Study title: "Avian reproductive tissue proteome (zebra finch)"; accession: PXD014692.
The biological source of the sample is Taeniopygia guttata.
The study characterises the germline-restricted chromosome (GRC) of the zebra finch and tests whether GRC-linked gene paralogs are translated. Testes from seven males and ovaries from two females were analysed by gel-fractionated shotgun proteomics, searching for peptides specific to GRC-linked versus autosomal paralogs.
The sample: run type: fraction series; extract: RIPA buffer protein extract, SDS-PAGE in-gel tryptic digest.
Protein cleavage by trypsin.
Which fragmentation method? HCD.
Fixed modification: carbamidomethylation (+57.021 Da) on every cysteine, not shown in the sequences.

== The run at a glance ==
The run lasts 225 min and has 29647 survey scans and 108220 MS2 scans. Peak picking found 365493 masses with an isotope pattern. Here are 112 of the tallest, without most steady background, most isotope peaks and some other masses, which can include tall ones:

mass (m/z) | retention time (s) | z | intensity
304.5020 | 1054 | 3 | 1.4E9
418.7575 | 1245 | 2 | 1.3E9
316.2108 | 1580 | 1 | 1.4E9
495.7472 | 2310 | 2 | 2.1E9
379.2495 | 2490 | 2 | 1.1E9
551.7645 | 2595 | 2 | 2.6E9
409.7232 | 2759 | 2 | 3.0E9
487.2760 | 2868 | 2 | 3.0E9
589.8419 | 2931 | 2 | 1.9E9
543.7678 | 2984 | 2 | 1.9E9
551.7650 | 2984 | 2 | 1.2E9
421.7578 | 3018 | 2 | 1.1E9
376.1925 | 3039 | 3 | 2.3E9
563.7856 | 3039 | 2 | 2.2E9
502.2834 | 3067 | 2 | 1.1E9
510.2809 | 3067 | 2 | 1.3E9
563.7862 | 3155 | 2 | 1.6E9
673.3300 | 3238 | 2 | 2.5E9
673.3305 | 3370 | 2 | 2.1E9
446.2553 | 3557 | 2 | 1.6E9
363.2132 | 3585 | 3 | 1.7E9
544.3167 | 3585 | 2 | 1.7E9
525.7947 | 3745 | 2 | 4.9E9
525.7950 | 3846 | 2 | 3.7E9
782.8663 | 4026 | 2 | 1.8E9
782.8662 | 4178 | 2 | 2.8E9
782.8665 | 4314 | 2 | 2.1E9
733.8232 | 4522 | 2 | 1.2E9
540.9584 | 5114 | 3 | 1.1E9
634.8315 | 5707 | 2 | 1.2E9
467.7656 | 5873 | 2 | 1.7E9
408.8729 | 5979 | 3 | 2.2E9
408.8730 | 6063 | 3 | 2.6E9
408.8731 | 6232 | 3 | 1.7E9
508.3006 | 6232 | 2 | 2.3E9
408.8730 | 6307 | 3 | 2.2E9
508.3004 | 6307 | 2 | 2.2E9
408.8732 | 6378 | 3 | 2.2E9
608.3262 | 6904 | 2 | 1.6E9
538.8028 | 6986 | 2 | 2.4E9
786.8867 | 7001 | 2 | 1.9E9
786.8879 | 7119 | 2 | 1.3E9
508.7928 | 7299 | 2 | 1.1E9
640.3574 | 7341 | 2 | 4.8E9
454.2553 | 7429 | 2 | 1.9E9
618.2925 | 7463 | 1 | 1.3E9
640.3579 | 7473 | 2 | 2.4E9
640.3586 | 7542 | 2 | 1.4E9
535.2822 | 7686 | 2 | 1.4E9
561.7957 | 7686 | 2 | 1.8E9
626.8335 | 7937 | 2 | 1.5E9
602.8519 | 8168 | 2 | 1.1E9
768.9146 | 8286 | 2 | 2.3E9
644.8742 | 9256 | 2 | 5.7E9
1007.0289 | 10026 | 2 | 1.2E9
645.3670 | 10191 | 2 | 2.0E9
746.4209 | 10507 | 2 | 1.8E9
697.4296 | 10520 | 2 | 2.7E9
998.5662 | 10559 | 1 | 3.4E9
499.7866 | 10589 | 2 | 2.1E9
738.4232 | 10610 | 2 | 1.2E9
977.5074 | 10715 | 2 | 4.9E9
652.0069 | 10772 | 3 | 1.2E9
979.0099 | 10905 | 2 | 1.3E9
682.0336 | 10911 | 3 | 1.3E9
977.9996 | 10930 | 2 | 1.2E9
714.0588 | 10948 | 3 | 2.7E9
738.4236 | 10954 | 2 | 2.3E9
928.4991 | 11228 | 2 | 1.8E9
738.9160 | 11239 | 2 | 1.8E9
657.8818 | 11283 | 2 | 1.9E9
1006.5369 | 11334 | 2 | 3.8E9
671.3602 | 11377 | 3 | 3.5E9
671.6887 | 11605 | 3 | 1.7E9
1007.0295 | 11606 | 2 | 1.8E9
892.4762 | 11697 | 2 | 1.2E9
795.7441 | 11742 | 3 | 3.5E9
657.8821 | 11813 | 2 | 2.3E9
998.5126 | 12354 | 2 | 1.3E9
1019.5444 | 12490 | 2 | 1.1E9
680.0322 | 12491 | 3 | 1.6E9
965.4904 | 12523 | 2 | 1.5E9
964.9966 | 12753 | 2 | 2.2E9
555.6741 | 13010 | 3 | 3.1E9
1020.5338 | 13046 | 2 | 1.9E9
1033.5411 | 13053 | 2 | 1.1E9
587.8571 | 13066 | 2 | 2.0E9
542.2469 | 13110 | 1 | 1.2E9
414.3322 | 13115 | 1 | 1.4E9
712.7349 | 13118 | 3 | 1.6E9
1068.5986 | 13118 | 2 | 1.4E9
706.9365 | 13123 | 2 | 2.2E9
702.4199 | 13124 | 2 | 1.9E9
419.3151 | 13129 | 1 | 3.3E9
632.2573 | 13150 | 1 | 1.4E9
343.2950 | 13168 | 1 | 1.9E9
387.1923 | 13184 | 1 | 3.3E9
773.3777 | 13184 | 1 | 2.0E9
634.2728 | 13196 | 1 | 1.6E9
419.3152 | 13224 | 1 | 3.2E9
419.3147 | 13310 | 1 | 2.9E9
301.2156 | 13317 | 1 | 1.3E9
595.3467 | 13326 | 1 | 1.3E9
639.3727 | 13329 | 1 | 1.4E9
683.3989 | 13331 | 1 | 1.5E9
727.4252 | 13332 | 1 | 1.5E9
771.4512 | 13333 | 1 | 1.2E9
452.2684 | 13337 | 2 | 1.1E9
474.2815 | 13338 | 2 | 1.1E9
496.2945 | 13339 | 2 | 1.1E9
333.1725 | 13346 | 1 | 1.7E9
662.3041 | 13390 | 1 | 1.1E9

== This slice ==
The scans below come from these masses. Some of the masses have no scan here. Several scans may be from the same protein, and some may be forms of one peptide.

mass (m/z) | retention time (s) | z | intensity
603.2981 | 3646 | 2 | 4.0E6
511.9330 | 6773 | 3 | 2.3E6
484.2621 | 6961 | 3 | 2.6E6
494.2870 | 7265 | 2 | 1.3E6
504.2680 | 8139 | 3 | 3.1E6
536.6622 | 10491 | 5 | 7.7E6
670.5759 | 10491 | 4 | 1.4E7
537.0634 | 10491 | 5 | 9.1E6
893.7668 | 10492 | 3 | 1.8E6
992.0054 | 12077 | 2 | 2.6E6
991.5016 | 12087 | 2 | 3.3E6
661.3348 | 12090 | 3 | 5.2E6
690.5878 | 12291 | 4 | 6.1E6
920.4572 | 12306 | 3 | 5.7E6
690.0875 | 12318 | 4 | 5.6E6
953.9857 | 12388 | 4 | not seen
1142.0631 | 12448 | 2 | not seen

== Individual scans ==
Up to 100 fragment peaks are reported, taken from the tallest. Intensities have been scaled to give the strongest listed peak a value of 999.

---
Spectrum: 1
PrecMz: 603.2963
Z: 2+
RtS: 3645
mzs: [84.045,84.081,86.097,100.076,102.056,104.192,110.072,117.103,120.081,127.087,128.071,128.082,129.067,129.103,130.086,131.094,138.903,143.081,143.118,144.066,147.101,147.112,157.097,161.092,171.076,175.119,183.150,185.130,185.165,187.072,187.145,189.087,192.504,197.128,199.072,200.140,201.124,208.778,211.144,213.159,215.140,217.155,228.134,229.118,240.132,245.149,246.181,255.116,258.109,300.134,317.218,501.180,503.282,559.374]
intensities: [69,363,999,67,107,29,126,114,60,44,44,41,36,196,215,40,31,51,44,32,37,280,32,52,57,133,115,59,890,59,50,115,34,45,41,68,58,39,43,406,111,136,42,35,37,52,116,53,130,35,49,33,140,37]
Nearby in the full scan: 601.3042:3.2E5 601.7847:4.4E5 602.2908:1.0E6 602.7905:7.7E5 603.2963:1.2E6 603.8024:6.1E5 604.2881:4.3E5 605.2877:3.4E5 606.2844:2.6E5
Peaks accounted for: nothing assigned
Hits: none found

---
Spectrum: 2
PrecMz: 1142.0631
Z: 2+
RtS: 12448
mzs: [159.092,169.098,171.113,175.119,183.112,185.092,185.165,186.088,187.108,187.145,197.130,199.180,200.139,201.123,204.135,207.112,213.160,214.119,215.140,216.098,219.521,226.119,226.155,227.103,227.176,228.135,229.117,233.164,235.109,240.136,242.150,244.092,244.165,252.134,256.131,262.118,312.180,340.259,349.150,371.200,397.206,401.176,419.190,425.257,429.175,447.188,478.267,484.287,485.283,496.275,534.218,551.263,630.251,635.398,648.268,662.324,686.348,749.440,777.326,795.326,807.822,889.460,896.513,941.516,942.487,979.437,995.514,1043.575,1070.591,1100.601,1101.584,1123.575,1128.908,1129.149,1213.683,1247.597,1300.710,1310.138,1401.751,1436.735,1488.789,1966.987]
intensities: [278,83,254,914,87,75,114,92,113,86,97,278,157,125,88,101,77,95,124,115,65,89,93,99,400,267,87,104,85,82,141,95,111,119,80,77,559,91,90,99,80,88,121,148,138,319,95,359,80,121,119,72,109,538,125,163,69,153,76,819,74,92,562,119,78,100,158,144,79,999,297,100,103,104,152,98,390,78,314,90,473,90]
Peaks accounted for: y1+ (175.12); y2+ (312.18); y3+ (425.26); y5+ (635.40); y6+ (749.44); y7+ (896.51); y8+ (1043.58); y9+ (1100.60); y10+ (1213.68); y11+ (1300.71); y12+ (1401.75); y13+ (1488.79); b4+ (447.19); b5+ (534.22); b6+ (648.27); b7+ (795.33); y17-NH3+ (1966.99); b4-H2O+ (429.18); b6-H2O+ (630.25); b7-H2O+ (777.33); a2+ (185.09); a4+ (419.19); int. LG (171.11); int. SL-H2O (183.11); int. LI-CO (199.18); int. SL (201.12); int. SF-CO (207.11); int. LI (227.18); int. SF (235.11); int. NF (262.12); int. FSN (349.15)
Hits:
1) (-17.03)-QTSFSNFSTSLGFFNPLIHR, 99%

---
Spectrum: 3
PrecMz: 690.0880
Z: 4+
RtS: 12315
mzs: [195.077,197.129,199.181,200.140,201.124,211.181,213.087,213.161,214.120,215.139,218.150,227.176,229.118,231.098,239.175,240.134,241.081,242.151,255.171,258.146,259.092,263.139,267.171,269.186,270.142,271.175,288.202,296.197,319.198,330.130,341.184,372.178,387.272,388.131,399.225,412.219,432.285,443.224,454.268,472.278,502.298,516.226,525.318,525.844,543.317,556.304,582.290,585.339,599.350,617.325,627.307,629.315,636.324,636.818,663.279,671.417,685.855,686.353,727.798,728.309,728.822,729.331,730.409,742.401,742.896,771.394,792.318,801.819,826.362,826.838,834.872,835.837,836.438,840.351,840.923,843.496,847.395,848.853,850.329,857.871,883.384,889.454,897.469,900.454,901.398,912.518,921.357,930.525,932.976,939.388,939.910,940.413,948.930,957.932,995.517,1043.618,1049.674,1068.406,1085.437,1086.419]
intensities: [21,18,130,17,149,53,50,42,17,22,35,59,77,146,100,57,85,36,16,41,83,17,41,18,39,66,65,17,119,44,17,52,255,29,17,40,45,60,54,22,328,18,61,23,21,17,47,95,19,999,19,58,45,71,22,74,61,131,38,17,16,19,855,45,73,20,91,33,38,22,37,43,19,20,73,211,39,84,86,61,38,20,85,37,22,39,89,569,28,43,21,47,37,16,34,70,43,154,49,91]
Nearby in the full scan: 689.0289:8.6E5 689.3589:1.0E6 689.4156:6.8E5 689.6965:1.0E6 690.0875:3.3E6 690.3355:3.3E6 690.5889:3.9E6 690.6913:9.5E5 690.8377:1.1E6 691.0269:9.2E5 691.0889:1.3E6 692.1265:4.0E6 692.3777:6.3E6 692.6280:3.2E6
Peaks accounted for: y2+ (288.20); y3+ (387.27); y4+ (502.30); y5+ (617.33); y6+ (730.41); y7+ (843.50); y8+ (930.53); y9+ (1043.62); b2+ (259.09); b9+ (939.39); b10+ (1086.42); b15++ (857.87); b17++ (957.93); y2-NH3+ (271.18); y8-H2O+ (912.52); b2-H2O+ (241.08); b8-H2O+ (850.33); b9-H2O+ (921.36); b10-H2O+ (1068.41); b12-H2O++ (663.28); b13-H2O++ (727.80); b14-H2O++ (792.32); b15-H2O++ (848.85); b17-H2O++ (948.93); a2+ (231.10); int. LI-CO (199.18); int. IS (201.12); int. VL (213.16); int. LI (227.18); int. ID (229.12); int. KE-H2O (240.13); int. KE (258.15); int. DDV (330.13); int. EEL (372.18); int. KEEE (516.23)
Hits:
1) EEGGEHTQAM(+15.99)KEEELISLIDDVLR, 90%

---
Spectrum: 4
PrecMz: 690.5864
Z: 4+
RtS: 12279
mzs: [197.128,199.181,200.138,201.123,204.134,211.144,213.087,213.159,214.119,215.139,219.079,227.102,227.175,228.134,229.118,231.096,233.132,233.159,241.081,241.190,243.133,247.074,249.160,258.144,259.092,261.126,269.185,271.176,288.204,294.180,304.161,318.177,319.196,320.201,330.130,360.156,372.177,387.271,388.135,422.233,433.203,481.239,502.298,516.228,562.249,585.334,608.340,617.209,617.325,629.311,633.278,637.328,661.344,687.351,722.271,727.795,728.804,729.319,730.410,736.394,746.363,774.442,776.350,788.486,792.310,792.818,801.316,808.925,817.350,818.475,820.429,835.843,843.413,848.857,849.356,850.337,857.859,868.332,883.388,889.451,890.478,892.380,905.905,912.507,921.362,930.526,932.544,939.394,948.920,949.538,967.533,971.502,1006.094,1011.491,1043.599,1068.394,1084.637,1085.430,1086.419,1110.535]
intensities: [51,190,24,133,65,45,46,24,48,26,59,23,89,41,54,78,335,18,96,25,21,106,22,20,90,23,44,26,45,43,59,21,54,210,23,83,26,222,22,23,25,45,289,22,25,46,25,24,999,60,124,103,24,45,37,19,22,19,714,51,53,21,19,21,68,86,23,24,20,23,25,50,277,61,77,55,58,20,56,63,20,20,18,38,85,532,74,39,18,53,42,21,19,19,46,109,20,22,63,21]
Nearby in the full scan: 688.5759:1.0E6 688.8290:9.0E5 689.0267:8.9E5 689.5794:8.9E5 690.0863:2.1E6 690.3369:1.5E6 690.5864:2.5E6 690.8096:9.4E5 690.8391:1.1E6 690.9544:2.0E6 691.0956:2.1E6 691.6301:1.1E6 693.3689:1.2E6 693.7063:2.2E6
Peaks accounted for: y2+ (288.20); y3+ (387.27); y4+ (502.30); y5+ (617.33); y6+ (730.41); y8+ (930.53); y9+ (1043.60); b2+ (259.09); b8+ (868.33); b9+ (939.39); b10+ (1086.42); b14++ (801.32); b15++ (857.86); y2-NH3+ (271.18); y8-H2O+ (912.51); b2-H2O+ (241.08); b7-H2O+ (722.27); b8-H2O+ (850.34); b9-H2O+ (921.36); b10-H2O+ (1068.39); b13-H2O++ (727.80); b14-H2O++ (792.31); b14-NH3++ (792.82); b15-H2O++ (848.86); b15-NH3++ (849.36); b16-NH3++ (905.91); b17-H2O++ (948.92); a2+ (231.10); int. LI-CO (199.18); int. IS (201.12); int. VL (213.16); int. EL-CO (215.14); int. AM(+15.99) (219.08); int. LI (227.18); int. ID (229.12); int. EL (243.13); int. KE (258.14); int. DDV (330.13); int. EEL (372.18); int. EEE (388.14); int. KEEE (516.23)
Hits:
1) EEGGEHTQAM(+15.99)KEEELISLIDDVLR isolated at M+2, 99%

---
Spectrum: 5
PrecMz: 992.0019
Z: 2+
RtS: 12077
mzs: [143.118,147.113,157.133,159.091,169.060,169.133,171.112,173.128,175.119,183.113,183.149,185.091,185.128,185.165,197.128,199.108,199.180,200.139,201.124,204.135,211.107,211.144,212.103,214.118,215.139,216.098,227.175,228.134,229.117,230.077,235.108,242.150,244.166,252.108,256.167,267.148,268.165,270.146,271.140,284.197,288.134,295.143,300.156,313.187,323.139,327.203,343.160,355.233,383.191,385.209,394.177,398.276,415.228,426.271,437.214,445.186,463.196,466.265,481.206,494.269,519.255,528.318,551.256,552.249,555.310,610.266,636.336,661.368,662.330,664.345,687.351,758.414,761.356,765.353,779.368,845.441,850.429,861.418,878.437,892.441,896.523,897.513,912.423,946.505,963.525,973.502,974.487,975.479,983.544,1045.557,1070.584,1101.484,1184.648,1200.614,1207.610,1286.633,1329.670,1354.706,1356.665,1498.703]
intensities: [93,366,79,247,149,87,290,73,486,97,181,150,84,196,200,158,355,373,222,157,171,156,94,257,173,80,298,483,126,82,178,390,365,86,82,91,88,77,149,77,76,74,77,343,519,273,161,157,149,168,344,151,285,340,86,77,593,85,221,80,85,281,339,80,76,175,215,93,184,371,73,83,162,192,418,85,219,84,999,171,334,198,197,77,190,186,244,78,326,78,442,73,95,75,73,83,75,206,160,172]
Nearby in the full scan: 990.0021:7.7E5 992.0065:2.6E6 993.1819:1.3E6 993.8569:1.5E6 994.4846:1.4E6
Peaks accounted for: nothing assigned
Hits: no peptide assigned

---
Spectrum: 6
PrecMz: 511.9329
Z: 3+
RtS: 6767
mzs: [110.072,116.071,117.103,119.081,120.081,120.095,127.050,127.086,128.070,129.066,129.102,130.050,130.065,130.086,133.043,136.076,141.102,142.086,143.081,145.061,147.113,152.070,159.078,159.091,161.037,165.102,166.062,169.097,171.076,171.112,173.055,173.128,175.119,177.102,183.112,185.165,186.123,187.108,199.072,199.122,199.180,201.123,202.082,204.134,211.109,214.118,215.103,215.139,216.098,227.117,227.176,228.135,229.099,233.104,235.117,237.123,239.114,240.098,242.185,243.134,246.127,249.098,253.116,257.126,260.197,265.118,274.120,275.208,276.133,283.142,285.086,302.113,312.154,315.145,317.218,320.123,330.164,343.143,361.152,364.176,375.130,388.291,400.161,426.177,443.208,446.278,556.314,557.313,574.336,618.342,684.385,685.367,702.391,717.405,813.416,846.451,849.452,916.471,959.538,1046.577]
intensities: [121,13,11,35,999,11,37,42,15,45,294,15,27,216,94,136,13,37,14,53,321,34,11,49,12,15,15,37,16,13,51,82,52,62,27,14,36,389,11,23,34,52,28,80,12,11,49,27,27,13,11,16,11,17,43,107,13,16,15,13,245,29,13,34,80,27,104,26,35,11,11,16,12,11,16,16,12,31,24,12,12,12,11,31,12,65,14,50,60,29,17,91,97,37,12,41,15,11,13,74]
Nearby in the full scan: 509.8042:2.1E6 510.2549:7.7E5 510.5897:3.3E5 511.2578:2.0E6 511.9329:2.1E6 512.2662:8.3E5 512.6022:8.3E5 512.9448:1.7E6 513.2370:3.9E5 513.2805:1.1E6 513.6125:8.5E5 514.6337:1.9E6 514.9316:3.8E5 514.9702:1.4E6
Peaks accounted for: y1+ (147.11); y2+ (275.21); y3+ (388.29); y5+ (618.34); y6+ (717.41); y7+ (846.45); y8+ (959.54); y9+ (1046.58); b2+ (215.10); b3+ (375.13); y1-H2O+ (129.10); y1-NH3+ (130.09); a2+ (187.11); int. SLE-H2O (312.15); int. SLE (330.16); int. CIS-H2O (343.14); int. CIS (361.15); imm. C(cam) (133.04)
Hits:
1) DVCISLEVDDLKK, 99%

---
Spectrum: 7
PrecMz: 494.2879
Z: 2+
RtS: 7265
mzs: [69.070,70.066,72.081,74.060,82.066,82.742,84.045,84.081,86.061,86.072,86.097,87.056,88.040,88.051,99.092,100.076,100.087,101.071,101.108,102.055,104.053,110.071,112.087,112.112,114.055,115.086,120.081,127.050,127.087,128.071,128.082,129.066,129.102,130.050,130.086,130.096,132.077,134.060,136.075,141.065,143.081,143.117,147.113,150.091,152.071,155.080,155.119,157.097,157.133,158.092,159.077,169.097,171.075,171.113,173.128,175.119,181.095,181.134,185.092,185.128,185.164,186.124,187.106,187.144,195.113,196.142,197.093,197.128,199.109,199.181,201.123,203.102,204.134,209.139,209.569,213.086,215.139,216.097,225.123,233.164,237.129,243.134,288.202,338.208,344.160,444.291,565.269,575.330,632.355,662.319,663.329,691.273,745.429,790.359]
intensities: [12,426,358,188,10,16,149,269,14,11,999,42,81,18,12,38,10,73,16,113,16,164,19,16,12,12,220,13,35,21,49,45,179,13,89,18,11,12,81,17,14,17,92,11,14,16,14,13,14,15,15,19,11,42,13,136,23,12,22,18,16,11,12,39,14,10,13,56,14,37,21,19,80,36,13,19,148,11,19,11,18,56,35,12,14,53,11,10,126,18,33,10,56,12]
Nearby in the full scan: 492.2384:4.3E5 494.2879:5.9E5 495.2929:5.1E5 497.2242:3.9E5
Peaks accounted for: y1+ (175.12); y2+ (288.20); y4+ (444.29); y5+ (575.33); y6+ (632.36); y7+ (745.43); b2+ (243.13); y1-NH3+ (158.09); b2-H2O+ (225.12); b3-H2O+ (338.21); a1+ (102.06); a2+ (215.14); imm. V (72.08); imm. E-H2O (84.05); imm. L/I (86.10); imm. M (104.05); imm. R-NH3 (112.09)
Hits:
1) ELLGMGVLR, 99%

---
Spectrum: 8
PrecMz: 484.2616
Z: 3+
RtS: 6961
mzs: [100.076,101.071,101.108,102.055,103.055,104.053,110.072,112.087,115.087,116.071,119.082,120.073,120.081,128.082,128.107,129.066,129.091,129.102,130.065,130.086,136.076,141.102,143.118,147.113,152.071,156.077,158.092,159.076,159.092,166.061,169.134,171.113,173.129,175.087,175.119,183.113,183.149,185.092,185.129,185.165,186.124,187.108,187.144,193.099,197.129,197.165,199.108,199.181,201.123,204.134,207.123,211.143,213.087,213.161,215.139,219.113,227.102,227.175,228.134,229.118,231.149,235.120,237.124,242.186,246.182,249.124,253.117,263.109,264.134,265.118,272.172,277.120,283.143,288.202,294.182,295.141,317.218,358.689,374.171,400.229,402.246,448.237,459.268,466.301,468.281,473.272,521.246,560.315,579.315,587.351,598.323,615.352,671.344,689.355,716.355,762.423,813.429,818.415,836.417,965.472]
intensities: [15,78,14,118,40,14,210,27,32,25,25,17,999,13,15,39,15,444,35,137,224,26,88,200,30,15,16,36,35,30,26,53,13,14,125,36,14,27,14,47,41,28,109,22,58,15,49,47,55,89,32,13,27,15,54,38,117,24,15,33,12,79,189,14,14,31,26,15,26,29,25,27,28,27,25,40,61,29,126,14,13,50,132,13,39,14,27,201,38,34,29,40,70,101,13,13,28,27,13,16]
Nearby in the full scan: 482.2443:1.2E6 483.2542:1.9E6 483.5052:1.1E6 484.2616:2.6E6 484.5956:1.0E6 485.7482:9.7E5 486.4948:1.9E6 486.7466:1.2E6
Peaks accounted for: y1+ (175.12); y2+ (288.20); y3+ (402.25); y4+ (459.27); y5+ (560.32); y6+ (689.36); y7+ (836.42); b2+ (242.19); b4+ (468.28); b5+ (615.35); b6+ (762.42); y1-NH3+ (158.09); y6-H2O+ (671.34); y7-H2O+ (818.42); b5-NH3+ (598.32); a1+ (101.11); a5+ (587.35); int. PEF (374.17); imm. E (102.06); imm. R-NH3 (112.09); imm. F (120.08)
Hits:
1) KLPEFFETGNIR, 99%

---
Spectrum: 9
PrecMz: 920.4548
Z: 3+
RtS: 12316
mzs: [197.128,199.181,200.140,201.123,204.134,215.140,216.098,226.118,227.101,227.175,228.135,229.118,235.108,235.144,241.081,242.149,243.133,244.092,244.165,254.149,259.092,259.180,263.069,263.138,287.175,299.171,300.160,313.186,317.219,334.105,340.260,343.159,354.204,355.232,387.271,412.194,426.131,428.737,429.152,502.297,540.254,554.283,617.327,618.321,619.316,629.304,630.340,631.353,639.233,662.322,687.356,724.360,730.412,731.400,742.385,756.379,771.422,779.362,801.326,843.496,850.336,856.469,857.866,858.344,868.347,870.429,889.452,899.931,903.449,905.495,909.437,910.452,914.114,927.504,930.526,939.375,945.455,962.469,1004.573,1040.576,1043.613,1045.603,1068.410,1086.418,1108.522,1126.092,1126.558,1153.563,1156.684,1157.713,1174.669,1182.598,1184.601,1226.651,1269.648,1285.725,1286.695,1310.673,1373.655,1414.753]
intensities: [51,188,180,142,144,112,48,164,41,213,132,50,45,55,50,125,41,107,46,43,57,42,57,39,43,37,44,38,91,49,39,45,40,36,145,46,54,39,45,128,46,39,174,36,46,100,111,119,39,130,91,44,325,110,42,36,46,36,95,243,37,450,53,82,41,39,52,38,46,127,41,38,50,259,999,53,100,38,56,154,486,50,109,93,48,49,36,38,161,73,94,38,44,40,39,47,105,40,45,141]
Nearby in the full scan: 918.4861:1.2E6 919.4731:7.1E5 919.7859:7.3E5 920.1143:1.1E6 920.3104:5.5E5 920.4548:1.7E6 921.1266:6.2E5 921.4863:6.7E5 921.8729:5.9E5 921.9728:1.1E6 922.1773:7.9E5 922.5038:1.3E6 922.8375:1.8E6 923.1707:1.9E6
Peaks accounted for: y3+ (387.27); y4+ (502.30); y5+ (617.33); y6+ (730.41); y7+ (843.50); y8+ (930.53); y9+ (1043.61); y10+ (1156.68); y11+ (1285.73); y12+ (1414.75); b2+ (259.09); b6+ (639.23); b8+ (868.35); b9+ (939.38); b10+ (1086.42); b14++ (801.33); b15++ (857.87); y5-H2O++ (300.16); y20-NH3++ (1184.60); b2-H2O+ (241.08); b8-H2O+ (850.34); b10-H2O+ (1068.41); p-NH3+++ (914.11); int. EGG (244.09)
Hits:
1) EEGGEHTQAM(+15.99)KEEELISLIDDVLR isolated at M+2, 99%

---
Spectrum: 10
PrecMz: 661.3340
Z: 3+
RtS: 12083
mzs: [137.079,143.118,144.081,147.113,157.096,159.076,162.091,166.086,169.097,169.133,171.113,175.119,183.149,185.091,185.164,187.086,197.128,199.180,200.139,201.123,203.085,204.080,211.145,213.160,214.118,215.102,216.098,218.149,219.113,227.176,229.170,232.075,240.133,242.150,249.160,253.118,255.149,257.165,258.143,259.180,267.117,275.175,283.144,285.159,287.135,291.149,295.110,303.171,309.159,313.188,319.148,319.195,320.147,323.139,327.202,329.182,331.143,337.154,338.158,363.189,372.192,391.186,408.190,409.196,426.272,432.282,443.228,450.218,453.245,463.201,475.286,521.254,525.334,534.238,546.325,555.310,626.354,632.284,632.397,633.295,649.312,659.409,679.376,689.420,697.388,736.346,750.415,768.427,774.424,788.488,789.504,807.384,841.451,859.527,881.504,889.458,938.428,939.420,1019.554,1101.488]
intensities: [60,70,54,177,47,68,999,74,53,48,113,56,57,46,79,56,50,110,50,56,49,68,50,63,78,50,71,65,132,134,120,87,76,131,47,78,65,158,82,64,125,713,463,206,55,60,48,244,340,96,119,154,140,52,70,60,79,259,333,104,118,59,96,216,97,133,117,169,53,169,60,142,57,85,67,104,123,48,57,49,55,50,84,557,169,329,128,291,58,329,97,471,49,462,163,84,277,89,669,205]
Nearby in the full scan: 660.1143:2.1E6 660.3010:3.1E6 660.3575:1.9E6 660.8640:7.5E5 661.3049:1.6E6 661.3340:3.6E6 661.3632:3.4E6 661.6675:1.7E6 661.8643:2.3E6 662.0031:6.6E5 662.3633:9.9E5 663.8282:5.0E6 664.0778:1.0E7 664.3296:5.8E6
Peaks accounted for: y1+ (147.11); y3+ (363.19); y4+ (450.22); y5+ (521.25); y6+ (649.31); y7+ (736.35); y8+ (807.38); y9+ (938.43); y10+ (1101.49); b2+ (185.09); b6+ (555.31); b7+ (626.35); b8+ (697.39); b9+ (768.43); b10+ (881.50); y2-H2O+ (258.14); y6-NH3+ (632.28); b8-H2O+ (679.38); b9-H2O+ (750.42); a2+ (157.10); int. AAA (214.12); int. VAA (242.15); int. ASQ (287.14); int. VAAA (313.19); int. AAAI (327.20); int. SVAA (329.18)
Hits:
1) SPISVAAAAIYMASQASSEK, 99%

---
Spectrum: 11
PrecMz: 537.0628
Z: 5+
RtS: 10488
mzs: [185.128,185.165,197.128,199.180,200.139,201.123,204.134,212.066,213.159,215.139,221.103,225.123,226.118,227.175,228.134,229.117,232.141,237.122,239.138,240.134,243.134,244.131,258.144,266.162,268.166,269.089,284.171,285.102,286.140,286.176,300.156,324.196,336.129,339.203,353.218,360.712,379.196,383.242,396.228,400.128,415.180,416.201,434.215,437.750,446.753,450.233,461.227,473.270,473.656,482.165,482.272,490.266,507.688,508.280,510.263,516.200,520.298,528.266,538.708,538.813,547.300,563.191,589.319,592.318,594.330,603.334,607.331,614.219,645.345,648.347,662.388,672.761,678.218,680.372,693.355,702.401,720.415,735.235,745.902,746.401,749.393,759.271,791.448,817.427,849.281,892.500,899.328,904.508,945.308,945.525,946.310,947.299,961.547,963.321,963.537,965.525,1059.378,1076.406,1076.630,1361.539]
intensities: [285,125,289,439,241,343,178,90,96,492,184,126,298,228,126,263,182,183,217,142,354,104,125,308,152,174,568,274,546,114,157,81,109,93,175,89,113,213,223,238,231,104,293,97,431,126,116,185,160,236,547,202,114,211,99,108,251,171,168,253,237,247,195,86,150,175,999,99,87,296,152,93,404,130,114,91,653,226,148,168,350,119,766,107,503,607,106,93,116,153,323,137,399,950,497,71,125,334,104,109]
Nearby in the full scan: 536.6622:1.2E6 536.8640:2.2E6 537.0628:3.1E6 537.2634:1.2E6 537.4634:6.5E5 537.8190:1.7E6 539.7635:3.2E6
Peaks accounted for: y2+ (284.17); y3+ (383.24); y4+ (520.30); y5+ (607.33); y6+ (720.42); y6++ (360.71); y7+ (791.45); y7++ (396.23); y8+ (892.50); y8++ (446.75); y9+ (963.54); y9++ (482.27); y10+ (1076.63); y10++ (538.81); y11++ (603.33); y14++ (745.90); b2+ (285.10); b3+ (400.13); b4+ (563.19); b5+ (678.22); b6+ (735.24); b7+ (849.28); b8+ (963.32); b8++ (482.17); b9+ (1076.41); b9++ (538.71); b12+ (1361.54); y2-H2O+ (266.16); y5-H2O+ (589.32); y6-H2O+ (702.40); y8-H2O++ (437.75); y9-H2O+ (945.53); y9-H2O++ (473.27); y11-H2O++ (594.33); b2-CH4SO+ (221.10); b3-CH4SO+ (336.13); b5-CH4SO+ (614.22); b8-CH4SO+ (899.33); b8-H2O+ (945.31); b8-NH3++ (473.66); b9-NH3+ (1059.38); b12-NH3++ (672.76); int. LA (185.13); int. LL-CO (199.18); int. NL-CO (200.14); int. IS (201.12); int. LE-CO (215.14); int. LE-H2O (225.12); int. ATA-H2O (226.12); int. LL (227.18); int. NL (228.13); int. LD (229.12); int. LE (243.13); int. ATA (244.13); int. LAT-H2O (268.17); int. LDG (286.14); int. LAT (286.18); int. GLE (300.16); int. DGLE (415.18); int. SHVH (461.23); y14++ iso1 (746.40); b8-H2O+ iso1 (946.31)
Hits:
1) M(+15.99)HDYDGNNLLDGLELATAISHVHK isolated at M+2, 90%
2) MH(+15.99)DYDGNNLLDGLELATAISHVHK isolated at M+2, 10%

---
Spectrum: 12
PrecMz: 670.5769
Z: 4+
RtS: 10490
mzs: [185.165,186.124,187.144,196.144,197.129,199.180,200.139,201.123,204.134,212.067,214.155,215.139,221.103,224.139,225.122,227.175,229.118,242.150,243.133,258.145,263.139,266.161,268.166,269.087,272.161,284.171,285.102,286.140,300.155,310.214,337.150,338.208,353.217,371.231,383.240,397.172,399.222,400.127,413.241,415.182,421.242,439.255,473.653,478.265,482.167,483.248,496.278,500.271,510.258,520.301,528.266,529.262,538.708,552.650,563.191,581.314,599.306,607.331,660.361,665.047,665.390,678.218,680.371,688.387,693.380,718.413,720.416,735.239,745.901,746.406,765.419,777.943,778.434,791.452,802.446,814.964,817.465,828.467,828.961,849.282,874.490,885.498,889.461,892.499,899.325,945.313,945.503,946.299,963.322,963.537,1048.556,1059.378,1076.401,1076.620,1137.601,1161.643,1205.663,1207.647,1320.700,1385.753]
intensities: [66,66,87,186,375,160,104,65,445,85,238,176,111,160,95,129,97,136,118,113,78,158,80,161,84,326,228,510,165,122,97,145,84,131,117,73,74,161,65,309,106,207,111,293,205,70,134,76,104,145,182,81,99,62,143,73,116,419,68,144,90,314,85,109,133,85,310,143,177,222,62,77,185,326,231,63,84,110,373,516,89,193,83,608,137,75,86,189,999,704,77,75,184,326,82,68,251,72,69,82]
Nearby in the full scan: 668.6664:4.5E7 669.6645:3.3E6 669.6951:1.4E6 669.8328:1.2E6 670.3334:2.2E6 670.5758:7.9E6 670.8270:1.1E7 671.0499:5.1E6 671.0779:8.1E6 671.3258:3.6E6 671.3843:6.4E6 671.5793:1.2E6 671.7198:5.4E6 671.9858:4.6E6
Peaks accounted for: y2+ (284.17); y3+ (383.24); y4+ (520.30); y5+ (607.33); y6+ (720.42); y7+ (791.45); y8+ (892.50); y9+ (963.54); y10+ (1076.62); y11+ (1205.66); y13++ (688.39); y14++ (745.90); y15++ (802.45); b2+ (285.10); b3+ (400.13); b4+ (563.19); b5+ (678.22); b6+ (735.24); b7+ (849.28); b8+ (963.32); b8++ (482.17); b9+ (1076.40); b9++ (538.71); y2-H2O+ (266.16); y8-H2O+ (874.49); b2-CH4SO+ (221.10); b8-CH4SO+ (899.33); b8-H2O+ (945.31); b8-NH3+ (946.30); b8-NH3++ (473.65); b9-NH3+ (1059.38); int. LL-CO (199.18); int. IS (201.12); int. LE-CO (215.14); int. LE-H2O (225.12); int. LL (227.18); int. LD (229.12); int. LE (243.13); int. AIS (272.16); int. LDG (286.14); int. GLE (300.16); int. LLDG (399.22); int. GLEL (413.24); int. DGLE (415.18); y14++ iso1 (746.41)
Hits:
1) M(+15.99)HDYDGNNLLDGLELATAISHVHK, 98%

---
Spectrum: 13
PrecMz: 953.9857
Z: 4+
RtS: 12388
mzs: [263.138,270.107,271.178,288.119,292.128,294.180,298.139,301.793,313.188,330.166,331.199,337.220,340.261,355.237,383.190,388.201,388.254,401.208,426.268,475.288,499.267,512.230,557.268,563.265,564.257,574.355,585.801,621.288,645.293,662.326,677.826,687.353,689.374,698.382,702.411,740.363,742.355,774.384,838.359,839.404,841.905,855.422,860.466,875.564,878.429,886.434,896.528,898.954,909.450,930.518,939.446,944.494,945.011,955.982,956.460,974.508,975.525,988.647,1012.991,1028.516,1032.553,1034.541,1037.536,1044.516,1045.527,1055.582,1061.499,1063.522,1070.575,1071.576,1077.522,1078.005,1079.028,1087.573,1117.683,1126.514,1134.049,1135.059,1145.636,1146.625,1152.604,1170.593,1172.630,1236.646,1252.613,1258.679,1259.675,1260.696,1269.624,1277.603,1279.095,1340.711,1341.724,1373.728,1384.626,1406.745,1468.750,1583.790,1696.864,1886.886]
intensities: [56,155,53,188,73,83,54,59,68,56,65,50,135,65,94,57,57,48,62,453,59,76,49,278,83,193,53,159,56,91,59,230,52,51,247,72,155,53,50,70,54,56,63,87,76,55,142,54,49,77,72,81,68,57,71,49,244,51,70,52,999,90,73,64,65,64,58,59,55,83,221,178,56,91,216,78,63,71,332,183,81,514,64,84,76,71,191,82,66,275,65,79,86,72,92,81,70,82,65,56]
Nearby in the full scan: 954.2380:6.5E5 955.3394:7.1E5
Peaks accounted for: y3+ (388.25); y4+ (475.29); y5+ (574.36); y6+ (702.41); y8+ (975.53); y9+ (1032.55); y10+ (1145.64); y12+ (1373.73); b11+ (1170.59); b11++ (585.80); b14++ (742.36); b16++ (841.91); b19++ (1012.99); b20++ (1077.52); b21++ (1134.05); b24++ (1277.60); b11-H2O+ (1152.60); int. ESA-H2O (270.11); int. ESA (288.12); int. EPVG (383.19)
Hits:
1) KKEPVGTDESVPESAQNLDELTADILGCLQVSQIK isolated at M+1, 90%

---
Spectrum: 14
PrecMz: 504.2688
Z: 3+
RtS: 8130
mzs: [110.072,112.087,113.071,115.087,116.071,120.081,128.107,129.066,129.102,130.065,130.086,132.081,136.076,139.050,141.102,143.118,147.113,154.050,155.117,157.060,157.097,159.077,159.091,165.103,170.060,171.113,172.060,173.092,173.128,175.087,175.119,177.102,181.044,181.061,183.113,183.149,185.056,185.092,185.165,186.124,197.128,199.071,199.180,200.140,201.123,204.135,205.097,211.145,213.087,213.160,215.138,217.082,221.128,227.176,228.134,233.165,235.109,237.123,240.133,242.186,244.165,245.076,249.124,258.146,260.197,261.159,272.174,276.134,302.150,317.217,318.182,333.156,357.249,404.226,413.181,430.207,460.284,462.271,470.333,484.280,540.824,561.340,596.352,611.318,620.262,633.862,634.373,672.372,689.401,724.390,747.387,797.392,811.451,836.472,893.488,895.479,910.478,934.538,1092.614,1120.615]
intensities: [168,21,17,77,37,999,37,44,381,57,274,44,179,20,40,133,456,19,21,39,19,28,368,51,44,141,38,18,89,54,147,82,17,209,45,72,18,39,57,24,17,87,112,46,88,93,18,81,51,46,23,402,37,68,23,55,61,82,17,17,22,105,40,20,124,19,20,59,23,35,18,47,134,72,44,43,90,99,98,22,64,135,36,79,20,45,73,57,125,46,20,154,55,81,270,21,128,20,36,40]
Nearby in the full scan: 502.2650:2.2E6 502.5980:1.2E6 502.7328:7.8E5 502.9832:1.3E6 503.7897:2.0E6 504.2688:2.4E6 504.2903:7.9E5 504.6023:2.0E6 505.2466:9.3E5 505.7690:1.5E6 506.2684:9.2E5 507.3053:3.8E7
Peaks accounted for: y1+ (147.11); y2+ (260.20); y3+ (357.25); y4+ (470.33); y7+ (811.45); y8++ (484.28); y9++ (540.82); y10++ (633.86); b2+ (245.08); b6+ (797.39); y1-H2O+ (129.10); y1-NH3+ (130.09); y2-H2O+ (242.19); a2+ (217.08); imm. R-NH3 (112.09); imm. W (159.09)
Hits:
1) DEWLRPEDLPLK, 99%

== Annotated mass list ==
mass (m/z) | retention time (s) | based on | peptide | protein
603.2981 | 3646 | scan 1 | unknown | -
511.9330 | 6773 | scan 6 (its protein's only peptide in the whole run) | DVCISLEVDDLKK | EIF3J (rests on one peptide)
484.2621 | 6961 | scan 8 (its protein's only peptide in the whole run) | KLPEFFETGNIR | Scavenger receptor class B member 2 (A0A674HMA7) (rests on one peptide)
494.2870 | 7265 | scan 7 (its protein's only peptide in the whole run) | ELLGMGVLR | GLOD4 (rests on one peptide)
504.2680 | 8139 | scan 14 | DEWLRPEDLPLK | SARS1
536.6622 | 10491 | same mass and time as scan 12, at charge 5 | M(+15.99)HDYDGNNLLDGLELATAISHVHK | MCFD2
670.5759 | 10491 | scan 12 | M(+15.99)HDYDGNNLLDGLELATAISHVHK | MCFD2
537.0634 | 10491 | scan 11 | M(+15.99)HDYDGNNLLDGLELATAISHVHK isolated at M+2 (site uncertain) | MCFD2
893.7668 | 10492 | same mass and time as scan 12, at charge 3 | M(+15.99)HDYDGNNLLDGLELATAISHVHK | MCFD2
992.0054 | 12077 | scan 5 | unknown | -
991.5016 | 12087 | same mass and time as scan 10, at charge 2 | SPISVAAAAIYMASQASSEK | GTF2B
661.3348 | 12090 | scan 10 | SPISVAAAAIYMASQASSEK | GTF2B
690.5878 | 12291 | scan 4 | EEGGEHTQAM(+15.99)KEEELISLIDDVLR isolated at M+2 | MCFD2
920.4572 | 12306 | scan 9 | EEGGEHTQAM(+15.99)KEEELISLIDDVLR isolated at M+2 | MCFD2
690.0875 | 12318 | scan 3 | EEGGEHTQAM(+15.99)KEEELISLIDDVLR | MCFD2
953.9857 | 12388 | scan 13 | KKEPVGTDESVPESAQNLDELTADILGCLQVSQIK isolated at M+1 | SARS1
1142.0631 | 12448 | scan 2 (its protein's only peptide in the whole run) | (-17.03)-QTSFSNFSTSLGFFNPLIHR | ND5 (rests on one peptide)

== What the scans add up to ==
- Scans 3, 4, 9, 11 and 12: 2 peptides of Multiple coagulation factor deficiency 2, ER cargo receptor complex subunit (MCFD2, A0A674H9D1). These scans cover residues 130-177 of its 197 residues.
- Scans 13 and 14: 2 peptides of Serine--tRNA ligase, cytoplasmic (SARS1, H0YT74). These scans cover residues 151-185 and 363-374 of its 594 residues.